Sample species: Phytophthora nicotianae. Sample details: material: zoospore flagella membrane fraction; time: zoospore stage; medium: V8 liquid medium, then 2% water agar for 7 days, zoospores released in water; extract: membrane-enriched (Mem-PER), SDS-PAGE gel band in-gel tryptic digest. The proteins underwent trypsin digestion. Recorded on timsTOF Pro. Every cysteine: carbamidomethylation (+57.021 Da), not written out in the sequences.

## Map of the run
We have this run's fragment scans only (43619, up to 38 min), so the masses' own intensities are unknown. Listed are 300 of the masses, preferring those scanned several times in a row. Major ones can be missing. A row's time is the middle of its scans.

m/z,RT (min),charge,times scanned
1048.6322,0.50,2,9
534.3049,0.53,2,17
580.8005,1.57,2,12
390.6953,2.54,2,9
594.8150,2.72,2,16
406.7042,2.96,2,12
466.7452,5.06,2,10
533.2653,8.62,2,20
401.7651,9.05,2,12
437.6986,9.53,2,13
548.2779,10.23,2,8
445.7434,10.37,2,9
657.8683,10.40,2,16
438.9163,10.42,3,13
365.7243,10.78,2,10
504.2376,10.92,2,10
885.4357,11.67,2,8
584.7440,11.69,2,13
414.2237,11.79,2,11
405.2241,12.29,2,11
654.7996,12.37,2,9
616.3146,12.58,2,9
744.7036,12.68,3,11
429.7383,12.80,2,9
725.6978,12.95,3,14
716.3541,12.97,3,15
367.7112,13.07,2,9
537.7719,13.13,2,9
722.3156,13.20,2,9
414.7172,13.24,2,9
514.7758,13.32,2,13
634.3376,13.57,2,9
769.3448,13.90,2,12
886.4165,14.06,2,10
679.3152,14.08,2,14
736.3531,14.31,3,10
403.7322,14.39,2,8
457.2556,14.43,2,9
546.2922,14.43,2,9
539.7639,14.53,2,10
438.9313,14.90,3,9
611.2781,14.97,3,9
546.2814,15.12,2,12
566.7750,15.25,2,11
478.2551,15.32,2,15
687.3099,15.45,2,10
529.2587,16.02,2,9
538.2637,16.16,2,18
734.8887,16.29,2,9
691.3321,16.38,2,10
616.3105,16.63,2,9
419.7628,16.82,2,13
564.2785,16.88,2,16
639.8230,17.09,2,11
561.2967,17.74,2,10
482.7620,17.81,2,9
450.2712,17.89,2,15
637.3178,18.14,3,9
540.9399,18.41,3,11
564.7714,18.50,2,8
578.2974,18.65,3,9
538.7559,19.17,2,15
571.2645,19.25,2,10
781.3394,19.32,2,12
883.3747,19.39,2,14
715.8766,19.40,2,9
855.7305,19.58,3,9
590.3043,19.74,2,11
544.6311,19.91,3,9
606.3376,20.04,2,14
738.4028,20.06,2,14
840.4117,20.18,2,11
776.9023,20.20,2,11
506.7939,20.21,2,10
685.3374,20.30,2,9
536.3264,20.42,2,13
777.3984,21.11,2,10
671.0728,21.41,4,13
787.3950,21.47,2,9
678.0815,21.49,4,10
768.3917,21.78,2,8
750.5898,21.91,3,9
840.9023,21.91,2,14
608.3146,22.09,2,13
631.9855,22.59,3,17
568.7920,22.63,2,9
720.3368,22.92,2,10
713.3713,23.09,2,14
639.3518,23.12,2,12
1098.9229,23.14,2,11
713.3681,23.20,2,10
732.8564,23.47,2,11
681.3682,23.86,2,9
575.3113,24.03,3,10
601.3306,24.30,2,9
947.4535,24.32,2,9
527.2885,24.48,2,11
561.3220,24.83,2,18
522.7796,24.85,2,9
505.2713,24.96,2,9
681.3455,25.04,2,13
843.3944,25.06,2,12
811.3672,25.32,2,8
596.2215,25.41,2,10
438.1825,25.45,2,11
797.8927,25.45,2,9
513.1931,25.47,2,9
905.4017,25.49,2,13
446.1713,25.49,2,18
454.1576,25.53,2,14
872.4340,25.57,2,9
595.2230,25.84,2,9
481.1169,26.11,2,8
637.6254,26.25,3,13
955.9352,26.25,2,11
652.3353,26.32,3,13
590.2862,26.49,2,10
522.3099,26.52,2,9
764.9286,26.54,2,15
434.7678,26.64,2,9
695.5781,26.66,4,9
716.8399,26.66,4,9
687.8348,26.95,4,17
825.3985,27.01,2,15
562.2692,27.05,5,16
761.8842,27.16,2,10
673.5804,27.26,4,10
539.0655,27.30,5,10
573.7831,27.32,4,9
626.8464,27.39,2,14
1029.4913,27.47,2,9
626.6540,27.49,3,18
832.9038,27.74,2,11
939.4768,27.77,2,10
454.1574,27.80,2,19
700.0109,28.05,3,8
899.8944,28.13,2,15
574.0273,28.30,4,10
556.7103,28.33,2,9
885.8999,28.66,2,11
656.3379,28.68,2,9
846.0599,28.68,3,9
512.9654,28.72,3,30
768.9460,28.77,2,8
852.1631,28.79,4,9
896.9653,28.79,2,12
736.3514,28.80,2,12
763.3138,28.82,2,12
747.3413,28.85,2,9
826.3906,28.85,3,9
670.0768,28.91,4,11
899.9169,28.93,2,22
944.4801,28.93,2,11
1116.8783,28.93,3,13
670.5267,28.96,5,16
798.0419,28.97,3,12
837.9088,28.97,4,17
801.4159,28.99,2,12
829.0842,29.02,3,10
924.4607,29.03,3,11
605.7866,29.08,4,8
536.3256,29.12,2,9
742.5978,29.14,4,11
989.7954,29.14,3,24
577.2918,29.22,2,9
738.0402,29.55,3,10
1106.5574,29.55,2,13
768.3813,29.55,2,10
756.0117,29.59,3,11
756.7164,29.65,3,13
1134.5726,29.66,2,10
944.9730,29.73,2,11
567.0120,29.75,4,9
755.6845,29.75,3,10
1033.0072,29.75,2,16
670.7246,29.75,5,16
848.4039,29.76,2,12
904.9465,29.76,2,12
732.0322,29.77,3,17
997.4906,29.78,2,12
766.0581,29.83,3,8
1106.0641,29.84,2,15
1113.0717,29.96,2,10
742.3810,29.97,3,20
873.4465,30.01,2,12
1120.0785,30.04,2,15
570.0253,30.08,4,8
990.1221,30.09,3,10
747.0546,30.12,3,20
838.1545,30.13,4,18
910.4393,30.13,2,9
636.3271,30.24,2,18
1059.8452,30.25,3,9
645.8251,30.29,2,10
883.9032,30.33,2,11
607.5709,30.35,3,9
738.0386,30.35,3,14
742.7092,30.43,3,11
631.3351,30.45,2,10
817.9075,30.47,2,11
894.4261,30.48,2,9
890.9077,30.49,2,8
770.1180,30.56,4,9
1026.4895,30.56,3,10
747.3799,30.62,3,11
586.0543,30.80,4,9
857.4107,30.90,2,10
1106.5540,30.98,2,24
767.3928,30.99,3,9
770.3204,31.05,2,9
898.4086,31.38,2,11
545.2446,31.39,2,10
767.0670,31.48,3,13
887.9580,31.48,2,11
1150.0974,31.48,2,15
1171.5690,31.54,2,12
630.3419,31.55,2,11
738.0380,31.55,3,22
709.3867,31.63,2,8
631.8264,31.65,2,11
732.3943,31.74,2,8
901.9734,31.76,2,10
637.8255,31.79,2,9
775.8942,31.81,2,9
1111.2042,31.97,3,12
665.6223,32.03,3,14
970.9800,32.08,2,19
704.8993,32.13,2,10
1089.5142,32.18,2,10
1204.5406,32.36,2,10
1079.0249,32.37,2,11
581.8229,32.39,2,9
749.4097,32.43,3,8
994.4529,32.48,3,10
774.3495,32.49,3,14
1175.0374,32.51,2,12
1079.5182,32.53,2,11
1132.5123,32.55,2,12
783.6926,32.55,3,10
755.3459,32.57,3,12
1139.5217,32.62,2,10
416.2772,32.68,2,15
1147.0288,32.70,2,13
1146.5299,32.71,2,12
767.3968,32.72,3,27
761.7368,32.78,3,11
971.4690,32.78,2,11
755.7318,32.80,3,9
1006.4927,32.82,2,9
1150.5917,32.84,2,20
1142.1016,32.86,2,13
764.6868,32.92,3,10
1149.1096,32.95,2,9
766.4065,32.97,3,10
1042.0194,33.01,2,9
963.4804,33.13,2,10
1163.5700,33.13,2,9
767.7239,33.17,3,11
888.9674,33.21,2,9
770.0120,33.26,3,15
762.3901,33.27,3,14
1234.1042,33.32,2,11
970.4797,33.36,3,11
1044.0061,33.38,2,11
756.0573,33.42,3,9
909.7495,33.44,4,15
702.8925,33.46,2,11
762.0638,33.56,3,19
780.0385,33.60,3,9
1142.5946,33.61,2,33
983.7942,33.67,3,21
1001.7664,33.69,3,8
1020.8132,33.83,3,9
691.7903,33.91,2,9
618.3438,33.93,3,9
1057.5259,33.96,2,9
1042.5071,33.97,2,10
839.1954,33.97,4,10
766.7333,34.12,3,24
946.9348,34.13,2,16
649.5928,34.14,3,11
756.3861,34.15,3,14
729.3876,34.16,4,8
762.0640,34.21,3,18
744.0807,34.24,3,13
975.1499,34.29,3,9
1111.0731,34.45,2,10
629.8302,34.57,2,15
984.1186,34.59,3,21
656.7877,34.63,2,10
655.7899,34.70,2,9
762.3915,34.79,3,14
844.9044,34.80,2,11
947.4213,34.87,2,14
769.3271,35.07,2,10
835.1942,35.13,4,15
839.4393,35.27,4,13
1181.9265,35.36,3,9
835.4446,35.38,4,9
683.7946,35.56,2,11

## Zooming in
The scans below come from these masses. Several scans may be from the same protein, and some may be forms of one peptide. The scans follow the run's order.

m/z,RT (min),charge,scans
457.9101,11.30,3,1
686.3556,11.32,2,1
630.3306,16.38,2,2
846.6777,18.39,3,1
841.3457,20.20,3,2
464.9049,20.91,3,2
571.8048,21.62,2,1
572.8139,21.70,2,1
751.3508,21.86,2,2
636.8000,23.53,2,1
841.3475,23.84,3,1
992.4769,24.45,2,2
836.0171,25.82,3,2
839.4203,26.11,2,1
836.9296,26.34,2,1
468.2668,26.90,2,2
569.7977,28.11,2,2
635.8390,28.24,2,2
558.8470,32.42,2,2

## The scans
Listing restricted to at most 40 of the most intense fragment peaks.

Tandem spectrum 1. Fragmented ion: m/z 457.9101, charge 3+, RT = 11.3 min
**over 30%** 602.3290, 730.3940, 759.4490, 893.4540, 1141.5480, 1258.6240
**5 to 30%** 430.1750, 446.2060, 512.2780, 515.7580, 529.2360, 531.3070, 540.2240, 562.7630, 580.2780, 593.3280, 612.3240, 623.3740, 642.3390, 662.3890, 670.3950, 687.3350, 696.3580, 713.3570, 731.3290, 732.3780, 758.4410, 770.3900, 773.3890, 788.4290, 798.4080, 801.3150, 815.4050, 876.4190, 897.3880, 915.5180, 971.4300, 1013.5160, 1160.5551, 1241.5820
Ranking:
  LVEHYQANELR, secure, 99%
Annotation: 430.1750 = internal EHY; 515.7580 = y(8)²⁺; 580.2780 = y(9)²⁺; 602.3290 = y(5); 642.3390 = b(5); 713.3570 = y(6)-NH3; 730.3940 = y(6); 770.3900 = b(6); 876.4190 = y(7)-NH3; 893.4540 = y(7); 1141.5480 = y(9)-H2O; 1241.5820 = y(10)-NH3; 1258.6240 = y(10)

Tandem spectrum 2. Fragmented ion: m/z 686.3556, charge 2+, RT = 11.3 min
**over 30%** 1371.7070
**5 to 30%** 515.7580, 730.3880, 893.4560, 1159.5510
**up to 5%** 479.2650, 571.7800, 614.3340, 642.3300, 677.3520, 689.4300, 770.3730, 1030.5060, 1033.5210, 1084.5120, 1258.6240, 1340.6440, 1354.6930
The same neutral mass as scan 1, at another charge and at about the same time. Shared peaks include scan 1's b(5), b(6), y(6), y(7), y(8)²⁺ and y(10).
Ranking:
  LVEHYQANELR, secure, 99%
Annotation: 479.2650 = b(4); 515.7580 = y(8)²⁺; 614.3340 = a(5); 642.3300 = b(5); 677.3520 = prec-H2O²⁺; 730.3880 = y(6); 770.3730 = b(6); 893.4560 = y(7); 1030.5060 = y(8); 1084.5120 = b(9); 1159.5510 = y(9); 1258.6240 = y(10); 1371.7070 = prec

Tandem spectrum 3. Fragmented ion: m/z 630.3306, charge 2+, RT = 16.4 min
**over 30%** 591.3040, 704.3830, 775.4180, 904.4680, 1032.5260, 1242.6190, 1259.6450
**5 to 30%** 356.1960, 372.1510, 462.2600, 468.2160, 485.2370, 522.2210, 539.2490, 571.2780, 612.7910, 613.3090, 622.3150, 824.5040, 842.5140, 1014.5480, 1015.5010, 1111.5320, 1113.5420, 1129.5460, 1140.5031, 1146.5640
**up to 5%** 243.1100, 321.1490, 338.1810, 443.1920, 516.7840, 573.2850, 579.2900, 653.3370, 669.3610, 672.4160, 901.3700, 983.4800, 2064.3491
Ranking:
  LNQEALETVDK, secure, 99%
Annotation: 243.1100 = internal NQ; 338.1810 = b(3)-H2O; 356.1960 = b(3); 372.1510 = internal NQE; 443.1920 = internal NQEA; 462.2600 = y(4); 468.2160 = b(4)-NH3; 485.2370 = b(4); 539.2490 = b(5)-NH3; 573.2850 = y(5)-H2O; 591.3040 = y(5); 669.3610 = b(6); 704.3830 = y(6); 775.4180 = y(7); 904.4680 = y(8); 1015.5010 = y(9)-NH3; 1032.5260 = y(9); 1113.5420 = b(10); 1129.5460 = y(10)-NH3; 1146.5640 = y(10)

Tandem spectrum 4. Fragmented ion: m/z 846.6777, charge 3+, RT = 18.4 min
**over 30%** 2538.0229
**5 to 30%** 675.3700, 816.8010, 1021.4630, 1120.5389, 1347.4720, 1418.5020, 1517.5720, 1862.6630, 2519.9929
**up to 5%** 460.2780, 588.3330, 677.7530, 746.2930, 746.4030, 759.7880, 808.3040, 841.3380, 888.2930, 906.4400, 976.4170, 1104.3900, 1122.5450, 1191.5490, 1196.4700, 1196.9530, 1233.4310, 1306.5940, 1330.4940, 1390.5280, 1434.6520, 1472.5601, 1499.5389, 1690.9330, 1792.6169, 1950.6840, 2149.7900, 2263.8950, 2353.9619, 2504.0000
Ranking:
  NADM[Oxidation]HEDM[Oxidation]QQDAVDCASQALEK, secure, 99%
Annotation: 460.2780 = y(4); 588.3330 = y(5); 675.3700 = y(6); 746.4030 = y(7); 816.8010 = b(14)²⁺; 888.2930 = b(15)-NH3²⁺; 906.4400 = y(8); 1021.4630 = y(9); 1104.3900 = b(9); 1120.5389 = y(10); 1191.5490 = y(11); 1196.4700 = b(21)²⁺; 1306.5940 = y(12); 1347.4720 = b(11); 1418.5020 = b(12); 1434.6520 = y(13); 1499.5389 = b(13)-H2O; 1517.5720 = b(13); 1792.6169 = b(15); 1950.6840 = b(17); 2149.7900 = b(19); 2538.0229 = prec

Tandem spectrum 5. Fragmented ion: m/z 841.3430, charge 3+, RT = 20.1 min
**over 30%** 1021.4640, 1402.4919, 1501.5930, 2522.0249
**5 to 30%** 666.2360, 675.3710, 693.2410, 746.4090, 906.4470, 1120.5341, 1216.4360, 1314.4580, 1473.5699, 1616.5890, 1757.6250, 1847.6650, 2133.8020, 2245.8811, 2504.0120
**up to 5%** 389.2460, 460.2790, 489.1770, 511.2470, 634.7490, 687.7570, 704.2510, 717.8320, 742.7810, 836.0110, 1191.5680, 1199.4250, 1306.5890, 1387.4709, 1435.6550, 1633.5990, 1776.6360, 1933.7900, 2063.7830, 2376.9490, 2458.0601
Relative to scan 4, this peptide measures about 16.00 Da lighter. Recurring here: that scan's y(4), y(6), y(7), y(8), y(9), y(10), y(11) and y(12). Moved by the same mass: that scan's b(12) to 1402.4919, b(13) to 1501.5930, b(15) to 1776.6360, b(19) to 2133.8020.
Ranking:
  NADMHEDM[Oxidation]QQDAVDCASQALEK, uncertain, 60%
  NADM[Oxidation]HEDMQQDAVDCASQALEK, outside chance, 30%
Localization is not certain.
Annotation for the leading candidate: 389.2460 = y(3); 460.2790 = y(4); 666.2360 = b(11)²⁺; 675.3710 = y(6); 693.2410 = b(12)-NH3²⁺; 717.8320 = y(13)²⁺; 742.7810 = b(13)-NH3²⁺; 746.4090 = y(7); 906.4470 = y(8); 1021.4640 = y(9); 1120.5341 = y(10); 1191.5680 = y(11); 1199.4250 = b(10)-NH3; 1216.4360 = b(10); 1306.5890 = y(12); 1314.4580 = b(11)-NH3; 1402.4919 = b(12); 1473.5699 = a(13); 1501.5930 = b(13); 1616.5890 = b(14); 1776.6360 = b(15); 1847.6650 = b(16); 2133.8020 = b(19); 2522.0249 = prec

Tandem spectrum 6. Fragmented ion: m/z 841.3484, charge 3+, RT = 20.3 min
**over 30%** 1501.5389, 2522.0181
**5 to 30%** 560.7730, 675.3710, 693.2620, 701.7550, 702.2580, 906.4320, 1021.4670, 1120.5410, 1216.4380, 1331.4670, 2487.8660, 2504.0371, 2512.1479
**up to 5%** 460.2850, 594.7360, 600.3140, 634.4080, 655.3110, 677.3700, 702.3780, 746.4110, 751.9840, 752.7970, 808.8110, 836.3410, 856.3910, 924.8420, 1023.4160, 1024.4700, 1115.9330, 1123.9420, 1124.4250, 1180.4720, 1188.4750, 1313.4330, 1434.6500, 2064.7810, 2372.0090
Relative to scan 4, the neutral mass is about 15.99 Da lighter. Shared peaks include that scan's y(4), y(6), y(7), y(8), y(9), y(10) and y(13). Moved by the same mass, divided by the ion's charge: scan 4's b(11) to 1331.4670, b(14)²⁺ to 808.8110, b(21)²⁺ to 1188.4750.
Ranking:
  NADMHEDM[Oxidation]QQDAVDCASQALEK, uncertain, 60%
  NADM[Oxidation]HEDMQQDAVDCASQALEK, uncertain, 40%
Localization is not certain.
Annotation for the leading candidate: 460.2850 = y(4); 560.7730 = y(10)²⁺; 675.3710 = y(6); 701.7550 = b(12)²⁺; 746.4110 = y(7); 808.8110 = b(14)²⁺; 906.4320 = y(8); 1021.4670 = y(9); 1120.5410 = y(10); 1123.9420 = b(20)²⁺; 1188.4750 = b(21)²⁺; 1216.4380 = b(10); 1313.4330 = b(11)-H2O; 1331.4670 = b(11); 1434.6500 = y(13); 1501.5389 = b(13)

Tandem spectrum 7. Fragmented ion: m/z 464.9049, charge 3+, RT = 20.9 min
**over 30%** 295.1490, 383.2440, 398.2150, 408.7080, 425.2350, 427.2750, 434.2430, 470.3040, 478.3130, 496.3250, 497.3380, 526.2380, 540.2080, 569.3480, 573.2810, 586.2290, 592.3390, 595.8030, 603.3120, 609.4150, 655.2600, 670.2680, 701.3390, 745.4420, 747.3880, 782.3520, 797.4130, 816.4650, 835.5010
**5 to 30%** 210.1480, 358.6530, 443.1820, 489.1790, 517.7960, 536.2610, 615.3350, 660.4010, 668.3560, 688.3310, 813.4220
Ranking:
  DPETDPELLHVK, secure, 99%
Annotation: 383.2440 = y(3); 443.1820 = b(4); 496.3250 = y(4); 540.2080 = b(5)-H2O; 609.4150 = y(5); 655.2600 = b(6); 835.5010 = y(7)

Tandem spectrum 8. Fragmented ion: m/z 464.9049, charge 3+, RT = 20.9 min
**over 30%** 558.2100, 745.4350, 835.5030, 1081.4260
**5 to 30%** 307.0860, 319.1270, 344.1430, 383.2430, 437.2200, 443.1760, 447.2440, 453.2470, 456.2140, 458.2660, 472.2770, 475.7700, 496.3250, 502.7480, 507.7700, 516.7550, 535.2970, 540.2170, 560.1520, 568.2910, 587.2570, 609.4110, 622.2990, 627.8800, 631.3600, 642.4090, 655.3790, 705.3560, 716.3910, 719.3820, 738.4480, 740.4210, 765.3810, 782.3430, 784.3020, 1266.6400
The same precursor as scan 7 and at about the same time. The peaks in common include scan 7's b(4), y(3), y(4), y(5) and y(7).
Ranking:
  DPETDPELLHVK, secure, 99%
Annotation: 383.2430 = y(3); 443.1760 = b(4); 475.7700 = y(8)²⁺; 496.3250 = y(4); 558.2100 = b(5); 609.4110 = y(5); 738.4480 = y(6); 784.3020 = b(7); 835.5030 = y(7)

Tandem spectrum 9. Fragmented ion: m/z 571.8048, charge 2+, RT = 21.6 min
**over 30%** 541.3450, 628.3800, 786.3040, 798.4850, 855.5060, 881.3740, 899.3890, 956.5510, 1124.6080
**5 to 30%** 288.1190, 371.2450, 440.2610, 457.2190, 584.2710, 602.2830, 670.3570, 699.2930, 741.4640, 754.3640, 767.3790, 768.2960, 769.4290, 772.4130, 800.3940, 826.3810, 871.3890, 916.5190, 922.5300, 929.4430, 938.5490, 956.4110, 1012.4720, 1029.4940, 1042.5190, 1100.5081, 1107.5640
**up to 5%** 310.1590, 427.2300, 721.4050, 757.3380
Ranking:
  GETGGLSGLPVR, probable, 90%
Annotation: 288.1190 = b(3); 371.2450 = y(3); 541.3450 = y(5); 584.2710 = b(7)-H2O; 602.2830 = b(7); 628.3800 = y(6); 741.4640 = y(7); 754.3640 = b(9)-H2O; 798.4850 = y(8); 855.5060 = y(9); 938.5490 = y(10)-H2O; 956.5510 = y(10)

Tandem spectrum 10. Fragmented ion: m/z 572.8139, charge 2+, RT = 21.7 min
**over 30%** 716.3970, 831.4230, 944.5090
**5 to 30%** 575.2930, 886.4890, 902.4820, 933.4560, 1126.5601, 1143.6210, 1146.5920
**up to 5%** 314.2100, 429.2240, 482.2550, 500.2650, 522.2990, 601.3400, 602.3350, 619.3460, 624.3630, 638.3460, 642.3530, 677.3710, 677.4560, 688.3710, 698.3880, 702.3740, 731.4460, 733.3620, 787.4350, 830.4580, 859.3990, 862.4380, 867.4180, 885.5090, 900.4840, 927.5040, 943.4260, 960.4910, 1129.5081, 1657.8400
Ranking:
  TVLDPTLETR, secure, 99%
Annotation: 314.2100 = b(3); 522.2990 = y(9)²⁺; 601.3400 = y(5)-H2O; 619.3460 = y(5); 698.3880 = y(6)-H2O; 716.3970 = y(6); 831.4230 = y(7); 944.5090 = y(8)

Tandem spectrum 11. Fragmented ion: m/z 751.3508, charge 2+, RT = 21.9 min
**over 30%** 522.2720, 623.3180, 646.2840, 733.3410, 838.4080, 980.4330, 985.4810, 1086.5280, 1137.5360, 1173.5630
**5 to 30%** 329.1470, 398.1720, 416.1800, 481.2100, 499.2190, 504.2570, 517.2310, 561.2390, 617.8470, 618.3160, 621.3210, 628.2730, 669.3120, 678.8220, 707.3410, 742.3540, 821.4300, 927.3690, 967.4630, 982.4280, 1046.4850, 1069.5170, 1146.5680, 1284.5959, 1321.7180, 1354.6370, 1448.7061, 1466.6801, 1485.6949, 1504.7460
Ranking:
  [Acetyl]-SAQSTFSQTPSYR, secure, 99%
Annotation: 329.1470 = b(3); 398.1720 = b(4)-H2O; 416.1800 = b(4); 499.2190 = b(5)-H2O; 504.2570 = y(4)-H2O; 517.2310 = b(5); 522.2720 = y(4); 623.3180 = y(5); 646.2840 = b(6)-H2O; 742.3540 = prec-H2O²⁺; 838.4080 = y(7); 967.4630 = y(8)-H2O; 980.4330 = b(9); 985.4810 = y(8); 1086.5280 = y(9); 1173.5630 = y(10); 1284.5959 = y(11)-NH3; 1354.6370 = y(12)-H2O

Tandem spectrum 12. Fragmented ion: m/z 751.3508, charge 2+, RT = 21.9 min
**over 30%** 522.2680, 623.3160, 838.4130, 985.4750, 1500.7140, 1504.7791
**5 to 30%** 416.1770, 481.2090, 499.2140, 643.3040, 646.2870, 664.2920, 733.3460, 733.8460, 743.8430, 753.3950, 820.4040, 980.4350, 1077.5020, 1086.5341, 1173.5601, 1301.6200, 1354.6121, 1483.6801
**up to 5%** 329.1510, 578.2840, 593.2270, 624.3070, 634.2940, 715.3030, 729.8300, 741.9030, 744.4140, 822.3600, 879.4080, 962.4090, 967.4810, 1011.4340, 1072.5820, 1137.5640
Same precursor as scan 11 and at about the same time. Recurring here: scan 11's b(4), b(9), y(4), y(5), y(7), y(8), y(9) and y(10).
Ranking:
  [Acetyl]-SAQSTFSQTPSYR, secure, 99%
Annotation: 329.1510 = b(3); 416.1770 = b(4); 499.2140 = b(5)-H2O; 522.2680 = y(4); 578.2840 = y(10)-H2O²⁺; 623.3160 = y(5); 646.2870 = b(6)-H2O; 664.2920 = b(6); 820.4040 = y(7)-H2O; 838.4130 = y(7); 962.4090 = b(9)-H2O; 967.4810 = y(8)-H2O; 980.4350 = b(9); 985.4750 = y(8); 1077.5020 = b(10); 1086.5341 = y(9); 1173.5601 = y(10); 1301.6200 = y(11); 1354.6121 = y(12)-H2O

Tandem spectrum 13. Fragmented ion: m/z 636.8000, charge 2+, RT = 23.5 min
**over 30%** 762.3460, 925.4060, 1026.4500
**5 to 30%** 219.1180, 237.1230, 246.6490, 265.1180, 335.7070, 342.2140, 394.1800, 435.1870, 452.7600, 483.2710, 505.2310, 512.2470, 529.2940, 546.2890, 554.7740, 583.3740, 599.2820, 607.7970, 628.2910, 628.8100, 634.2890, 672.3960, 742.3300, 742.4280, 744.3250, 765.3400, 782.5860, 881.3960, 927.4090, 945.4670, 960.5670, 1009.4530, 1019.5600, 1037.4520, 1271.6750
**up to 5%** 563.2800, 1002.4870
Ranking:
  VFTYYSNIHE, secure, 99%
Annotation: 237.1230 = internal TY-CO; 265.1180 = internal TY; 512.2470 = y(4); 563.2800 = b(9)²⁺; 599.2820 = y(5); 628.2910 = prec-NH3²⁺; 744.3250 = y(6)-H2O; 762.3460 = y(6); 925.4060 = y(7); 1026.4500 = y(8)

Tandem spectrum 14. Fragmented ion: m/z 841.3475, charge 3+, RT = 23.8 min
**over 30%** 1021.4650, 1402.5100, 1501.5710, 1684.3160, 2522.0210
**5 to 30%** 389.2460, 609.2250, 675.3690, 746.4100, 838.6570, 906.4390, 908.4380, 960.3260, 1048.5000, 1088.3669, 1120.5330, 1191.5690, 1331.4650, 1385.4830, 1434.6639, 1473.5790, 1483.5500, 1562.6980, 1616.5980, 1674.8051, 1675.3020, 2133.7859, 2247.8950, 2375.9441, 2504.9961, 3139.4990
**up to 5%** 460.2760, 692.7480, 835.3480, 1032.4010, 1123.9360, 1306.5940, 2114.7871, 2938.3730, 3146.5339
Ranking:
  NADMHEDM[Oxidation]QQDAVDCASQALEK, uncertain, 50%
  NADM[Oxidation]HEDMQQDAVDCASQALEK, uncertain, 50%
Localization is not certain.
Annotation for the leading candidate: 389.2460 = y(3); 460.2760 = y(4); 675.3690 = y(6); 692.7480 = b(12)-H2O²⁺; 746.4100 = y(7); 835.3480 = prec-H2O³⁺; 906.4390 = y(8); 960.3260 = b(8); 1021.4650 = y(9); 1088.3669 = b(9); 1120.5330 = y(10); 1123.9360 = b(20)²⁺; 1191.5690 = y(11); 1306.5940 = y(12); 1331.4650 = b(11); 1385.4830 = b(12)-NH3; 1402.5100 = b(12); 1434.6639 = y(13); 1473.5790 = a(13); 1483.5500 = b(13)-H2O; 1501.5710 = b(13); 1562.6980 = y(14); 1616.5980 = b(14); 2133.7859 = b(19); 2375.9441 = b(21); 2522.0210 = prec

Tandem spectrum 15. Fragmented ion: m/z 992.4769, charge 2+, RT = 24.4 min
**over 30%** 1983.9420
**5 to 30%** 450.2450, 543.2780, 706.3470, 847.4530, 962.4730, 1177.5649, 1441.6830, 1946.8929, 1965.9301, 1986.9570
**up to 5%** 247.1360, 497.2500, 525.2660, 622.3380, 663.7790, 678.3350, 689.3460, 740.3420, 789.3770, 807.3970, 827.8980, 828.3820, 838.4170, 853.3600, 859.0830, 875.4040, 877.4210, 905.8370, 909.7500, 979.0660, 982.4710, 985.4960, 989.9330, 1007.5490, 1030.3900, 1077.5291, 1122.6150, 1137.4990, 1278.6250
Ranking:
  ETVNVYTTNDPQTAFQR, secure, 99%
Annotation: 450.2450 = y(3); 525.2660 = b(5)-H2O; 543.2780 = b(5); 622.3380 = y(5); 706.3470 = b(6); 789.3770 = b(7)-H2O; 807.3970 = b(7); 827.8980 = y(14)²⁺; 847.4530 = y(7); 877.4210 = y(15)²⁺; 962.4730 = y(8); 1137.4990 = b(10); 1177.5649 = y(10); 1278.6250 = y(11); 1441.6830 = y(12); 1983.9420 = prec

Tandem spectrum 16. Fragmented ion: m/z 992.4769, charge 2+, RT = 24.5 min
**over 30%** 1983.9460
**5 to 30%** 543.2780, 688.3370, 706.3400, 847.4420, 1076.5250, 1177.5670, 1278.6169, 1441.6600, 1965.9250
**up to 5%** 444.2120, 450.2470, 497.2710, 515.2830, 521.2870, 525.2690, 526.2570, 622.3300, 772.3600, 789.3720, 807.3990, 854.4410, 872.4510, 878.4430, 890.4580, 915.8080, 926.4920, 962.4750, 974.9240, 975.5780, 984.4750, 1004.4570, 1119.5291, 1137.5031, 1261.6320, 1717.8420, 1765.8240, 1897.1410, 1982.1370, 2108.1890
Same precursor as scan 15 and at about the same time. Recurring here: that scan's b(10), y(3), y(5), y(7), y(8), y(10), y(11) and y(12).
Ranking:
  ETVNVYTTNDPQTAFQR, secure, 99%
Annotation: 444.2120 = b(4); 450.2470 = y(3); 515.2830 = a(5); 521.2870 = y(4); 525.2690 = b(5)-H2O; 526.2570 = b(5)-NH3; 543.2780 = b(5); 622.3300 = y(5); 688.3370 = b(6)-H2O; 706.3400 = b(6); 789.3720 = b(7)-H2O; 807.3990 = b(7); 847.4420 = y(7); 962.4750 = y(8); 1004.4570 = b(9)-H2O; 1076.5250 = y(9); 1137.5031 = b(10); 1177.5670 = y(10); 1278.6169 = y(11); 1441.6600 = y(12); 1983.9460 = prec

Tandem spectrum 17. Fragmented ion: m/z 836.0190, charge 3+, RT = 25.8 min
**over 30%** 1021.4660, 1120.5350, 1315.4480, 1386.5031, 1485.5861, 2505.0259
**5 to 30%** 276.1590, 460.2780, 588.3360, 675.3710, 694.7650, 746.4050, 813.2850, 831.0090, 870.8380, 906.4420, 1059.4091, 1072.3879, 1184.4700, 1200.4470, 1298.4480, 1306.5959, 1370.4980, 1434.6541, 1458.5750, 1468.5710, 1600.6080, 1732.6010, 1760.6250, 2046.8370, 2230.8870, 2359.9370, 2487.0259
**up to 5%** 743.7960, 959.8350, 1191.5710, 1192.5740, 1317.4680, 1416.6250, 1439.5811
Compared with scan 4, the neutral mass is about 31.98 Da lighter. The peaks in common include scan 4's y(6), y(7), y(8), y(9), y(10), y(11), y(12) and y(13). Moved by the same mass: that scan's b(12) to 1386.5031, b(13) to 1485.5861, b(15) to 1760.6250.
Ranking:
  NADMHEDMQQDAVDCASQALEK, secure, 99%
Annotation: 276.1590 = y(2); 460.2780 = y(4); 588.3360 = y(5); 675.3710 = y(6); 746.4050 = y(7); 813.2850 = b(7); 906.4420 = y(8); 1021.4660 = y(9); 1059.4091 = b(19)²⁺; 1072.3879 = b(9); 1120.5350 = y(10); 1191.5710 = y(11); 1192.5740 = y(11)+i; 1200.4470 = b(10); 1298.4480 = b(11)-NH3; 1306.5959 = y(12); 1386.5031 = b(12); 1434.6541 = y(13); 1468.5710 = b(13)-NH3; 1485.5861 = b(13); 1600.6080 = b(14); 1760.6250 = b(15); 2230.8870 = b(20); 2359.9370 = b(21)

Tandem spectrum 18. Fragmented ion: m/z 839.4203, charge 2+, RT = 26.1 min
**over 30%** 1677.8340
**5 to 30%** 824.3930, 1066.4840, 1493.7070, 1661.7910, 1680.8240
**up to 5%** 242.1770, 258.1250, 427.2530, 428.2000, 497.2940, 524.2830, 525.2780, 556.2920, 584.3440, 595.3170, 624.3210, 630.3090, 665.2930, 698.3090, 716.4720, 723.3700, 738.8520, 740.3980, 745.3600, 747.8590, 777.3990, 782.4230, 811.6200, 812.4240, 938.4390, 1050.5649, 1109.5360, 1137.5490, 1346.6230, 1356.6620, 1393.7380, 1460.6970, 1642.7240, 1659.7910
Ranking:
  LALENAQNAEFVCAK, secure, 99%
Annotation: 427.2530 = b(4); 595.3170 = b(6)-NH3; 624.3210 = y(5); 723.3700 = b(7)-NH3; 738.8520 = y(13)-NH3²⁺; 740.3980 = b(7); 824.3930 = y(7); 938.4390 = y(8); 1066.4840 = y(9); 1137.5490 = y(10); 1460.6970 = b(13); 1493.7070 = y(13); 1677.8340 = prec

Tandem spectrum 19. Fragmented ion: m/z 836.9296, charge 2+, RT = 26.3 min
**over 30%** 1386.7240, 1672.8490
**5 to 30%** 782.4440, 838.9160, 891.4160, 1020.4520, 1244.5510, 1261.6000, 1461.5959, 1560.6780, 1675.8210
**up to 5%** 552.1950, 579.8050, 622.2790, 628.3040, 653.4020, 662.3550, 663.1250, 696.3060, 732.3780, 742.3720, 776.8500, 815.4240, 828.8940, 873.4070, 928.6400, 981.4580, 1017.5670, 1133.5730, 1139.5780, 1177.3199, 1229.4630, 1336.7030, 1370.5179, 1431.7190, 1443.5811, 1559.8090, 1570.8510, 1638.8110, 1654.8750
Ranking:
  IQAVQLEYTESYTK, probable, 90%
Annotation: 653.4020 = b(6); 782.4440 = b(7); 873.4070 = y(7)-H2O; 891.4160 = y(7); 1020.4520 = y(8); 1261.6000 = y(10); 1431.7190 = y(12); 1672.8490 = prec

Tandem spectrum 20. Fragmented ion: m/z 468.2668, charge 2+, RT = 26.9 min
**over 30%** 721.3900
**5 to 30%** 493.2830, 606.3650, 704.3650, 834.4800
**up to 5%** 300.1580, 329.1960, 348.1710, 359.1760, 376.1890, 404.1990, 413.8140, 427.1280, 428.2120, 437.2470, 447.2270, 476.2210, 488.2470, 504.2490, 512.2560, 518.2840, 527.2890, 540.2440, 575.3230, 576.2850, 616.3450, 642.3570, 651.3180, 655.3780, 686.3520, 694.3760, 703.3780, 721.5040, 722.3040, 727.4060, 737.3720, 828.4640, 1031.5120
Ranking:
  TLDLFQAK, probable, 95%
Annotation: 376.1890 = internal DLF; 493.2830 = y(4); 504.2490 = internal DLFQ; 606.3650 = y(5); 703.3780 = y(6)-H2O; 704.3650 = y(6)-NH3; 721.3900 = y(6); 834.4800 = y(7)

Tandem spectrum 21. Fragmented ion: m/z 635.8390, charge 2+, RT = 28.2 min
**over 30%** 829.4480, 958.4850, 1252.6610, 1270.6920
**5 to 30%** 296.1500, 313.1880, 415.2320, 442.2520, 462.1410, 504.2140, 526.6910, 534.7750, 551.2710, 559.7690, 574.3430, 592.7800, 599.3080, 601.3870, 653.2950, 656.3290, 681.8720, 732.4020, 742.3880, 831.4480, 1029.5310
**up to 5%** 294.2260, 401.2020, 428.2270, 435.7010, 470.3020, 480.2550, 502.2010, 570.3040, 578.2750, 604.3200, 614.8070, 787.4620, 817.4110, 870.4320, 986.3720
Ranking:
  QLAEPMMPVVR, secure, 99%
Annotation: 313.1880 = b(3); 415.2320 = y(7)²⁺; 470.3020 = y(4); 653.2950 = b(6)-NH3; 732.4020 = y(6); 829.4480 = y(7); 958.4850 = y(8); 1029.5310 = y(9)

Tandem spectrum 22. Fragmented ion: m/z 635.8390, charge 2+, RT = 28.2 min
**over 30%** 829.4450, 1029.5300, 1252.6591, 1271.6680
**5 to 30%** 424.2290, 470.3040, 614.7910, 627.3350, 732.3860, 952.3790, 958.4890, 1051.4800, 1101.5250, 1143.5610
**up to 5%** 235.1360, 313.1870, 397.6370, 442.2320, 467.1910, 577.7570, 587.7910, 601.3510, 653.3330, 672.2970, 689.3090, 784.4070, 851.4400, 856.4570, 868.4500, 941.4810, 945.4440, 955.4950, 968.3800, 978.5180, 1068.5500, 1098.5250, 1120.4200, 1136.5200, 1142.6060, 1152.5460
Same precursor as scan 21 and at about the same time. Shared peaks include scan 21's b(3), y(4), y(6), y(7), y(8) and y(9).
Ranking:
  QLAEPMMPVVR, secure, 99%
Annotation: 313.1870 = b(3); 442.2320 = b(4); 470.3040 = y(4); 601.3510 = y(5); 627.3350 = prec-NH3²⁺; 732.3860 = y(6); 829.4450 = y(7); 958.4890 = y(8); 1029.5300 = y(9); 1142.6060 = y(10)

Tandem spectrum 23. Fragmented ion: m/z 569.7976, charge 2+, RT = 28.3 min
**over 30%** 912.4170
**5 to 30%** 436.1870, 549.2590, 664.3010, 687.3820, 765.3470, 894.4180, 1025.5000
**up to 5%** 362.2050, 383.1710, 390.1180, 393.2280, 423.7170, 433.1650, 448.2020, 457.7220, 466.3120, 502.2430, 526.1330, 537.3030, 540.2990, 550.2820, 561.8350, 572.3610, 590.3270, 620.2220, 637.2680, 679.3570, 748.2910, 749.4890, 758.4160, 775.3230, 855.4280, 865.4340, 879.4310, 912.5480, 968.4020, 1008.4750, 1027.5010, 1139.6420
Ranking:
  ILFTDICEK, secure, 99%
Annotation: 436.1870 = y(3); 448.2020 = y(7)-NH3²⁺; 664.3010 = y(5); 765.3470 = y(6); 912.4170 = y(7); 1008.4750 = y(8)-NH3; 1025.5000 = y(8)

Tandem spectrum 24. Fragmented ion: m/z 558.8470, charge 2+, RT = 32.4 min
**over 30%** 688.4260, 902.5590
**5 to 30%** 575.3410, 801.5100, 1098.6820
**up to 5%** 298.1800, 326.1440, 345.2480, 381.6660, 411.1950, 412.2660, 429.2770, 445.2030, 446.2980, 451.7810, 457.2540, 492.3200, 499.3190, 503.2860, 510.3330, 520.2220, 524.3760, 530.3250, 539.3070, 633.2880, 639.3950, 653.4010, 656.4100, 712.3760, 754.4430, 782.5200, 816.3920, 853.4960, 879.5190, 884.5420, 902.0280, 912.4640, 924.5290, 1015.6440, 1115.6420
Ranking:
  TITLLETVVK, secure, 99%
Annotation: 298.1800 = b(3)-H2O; 345.2480 = y(3); 446.2980 = y(4); 451.7810 = y(8)²⁺; 499.3190 = y(9)-H2O²⁺; 575.3410 = y(5); 688.4260 = y(6); 754.4430 = b(7)-H2O; 801.5100 = y(7); 884.5420 = y(8)-H2O; 902.5590 = y(8); 1015.6440 = y(9)

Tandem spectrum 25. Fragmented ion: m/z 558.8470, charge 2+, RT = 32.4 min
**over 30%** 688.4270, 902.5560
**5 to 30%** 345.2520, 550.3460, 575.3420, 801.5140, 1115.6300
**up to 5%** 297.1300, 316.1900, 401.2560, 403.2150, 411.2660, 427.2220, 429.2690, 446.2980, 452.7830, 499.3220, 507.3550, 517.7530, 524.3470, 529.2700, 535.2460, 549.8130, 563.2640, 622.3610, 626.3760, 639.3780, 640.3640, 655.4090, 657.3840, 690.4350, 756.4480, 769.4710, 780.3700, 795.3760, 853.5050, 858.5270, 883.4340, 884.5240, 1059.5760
Same precursor as scan 24 and at about the same time. Recurring here: scan 24's y(3), y(4), y(5), y(6), y(7) and y(8).
Ranking:
  TITLLETVVK, secure, 99%
Annotation: 316.1900 = b(3); 345.2520 = y(3); 401.2560 = y(7)²⁺; 411.2660 = b(4)-H2O; 429.2690 = b(4); 446.2980 = y(4); 499.3220 = y(9)-H2O²⁺; 524.3470 = b(5)-H2O; 575.3420 = y(5); 688.4270 = y(6); 801.5140 = y(7); 853.5050 = b(8)-H2O; 902.5560 = y(8)

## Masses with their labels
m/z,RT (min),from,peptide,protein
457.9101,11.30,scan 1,LVEHYQANELR,Thioredoxin-like fold domain-containing protein (A0A0W8BXY3)
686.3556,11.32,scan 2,LVEHYQANELR,Thioredoxin-like fold domain-containing protein (A0A0W8BXY3)
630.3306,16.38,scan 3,LNQEALETVDK,26S proteasome non-ATPase regulatory subunit 3 (W2NWK1)
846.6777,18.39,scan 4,NADM[Oxidation]HEDM[Oxidation]QQDAVDCASQALEK,Dynein light chain 2 (A0A0W8DHR3)
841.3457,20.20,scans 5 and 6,NADMHEDM[Oxidation]QQDAVDCASQALEK (site uncertain),Dynein light chain 2 (A0A0W8DHR3)
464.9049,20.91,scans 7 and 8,DPETDPELLHVK,"Dihydroorotate dehydrogenase (quinone), mitochondrial (A0A0W8CIX9)"
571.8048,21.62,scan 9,GETGGLSGLPVR,"Dihydroorotate dehydrogenase (quinone), mitochondrial (A0A0W8CIX9)"
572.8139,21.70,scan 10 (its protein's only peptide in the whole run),TVLDPTLETR,Alkaline phosphatase (W2IVI3) (rests on one peptide)
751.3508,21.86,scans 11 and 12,[Acetyl]-SAQSTFSQTPSYR,26S proteasome non-ATPase regulatory subunit 3 (W2NWK1)
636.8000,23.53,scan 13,VFTYYSNIHE,26S proteasome non-ATPase regulatory subunit 3 (W2NWK1)
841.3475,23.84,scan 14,NADMHEDM[Oxidation]QQDAVDCASQALEK (site uncertain),Dynein light chain 2 (A0A0W8DHR3)
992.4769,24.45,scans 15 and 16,ETVNVYTTNDPQTAFQR,26S proteasome non-ATPase regulatory subunit 3 (W2NWK1)
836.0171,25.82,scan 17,NADMHEDMQQDAVDCASQALEK,Dynein light chain 2 (A0A0W8DHR3)
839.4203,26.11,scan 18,LALENAQNAEFVCAK,26S proteasome non-ATPase regulatory subunit 3 (W2NWK1)
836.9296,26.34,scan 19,IQAVQLEYTESYTK,26S proteasome non-ATPase regulatory subunit 3 (W2NWK1)
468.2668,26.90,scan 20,TLDLFQAK,26S proteasome non-ATPase regulatory subunit 3 (W2NWK1)
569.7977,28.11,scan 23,ILFTDICEK,26S proteasome non-ATPase regulatory subunit 3 (W2NWK1)
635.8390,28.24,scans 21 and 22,QLAEPMMPVVR,"Dihydroorotate dehydrogenase (quinone), mitochondrial (A0A0W8CIX9)"
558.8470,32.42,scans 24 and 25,TITLLETVVK,26S proteasome non-ATPase regulatory subunit 3 (W2NWK1)

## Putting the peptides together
- Scans 3, 11, 12, 13, 15, 16, 18, 19, 20, 23, 24 and 25: 9 peptides of 26S proteasome non-ATPase regulatory subunit 3 (AM587_10004734, W2NWK1). These scans cover residues 2-14, 37-46, 165-175, 187-204, 281-294, 403-426 and 448-464 of its 519 residues.
- Scans 7, 8, 9, 21 and 22: 3 peptides of Dihydroorotate dehydrogenase (quinone), mitochondrial (AM587_10003679, A0A0W8CIX9). These scans cover residues 62-72, 95-106 and 328-339 of its 424 residues.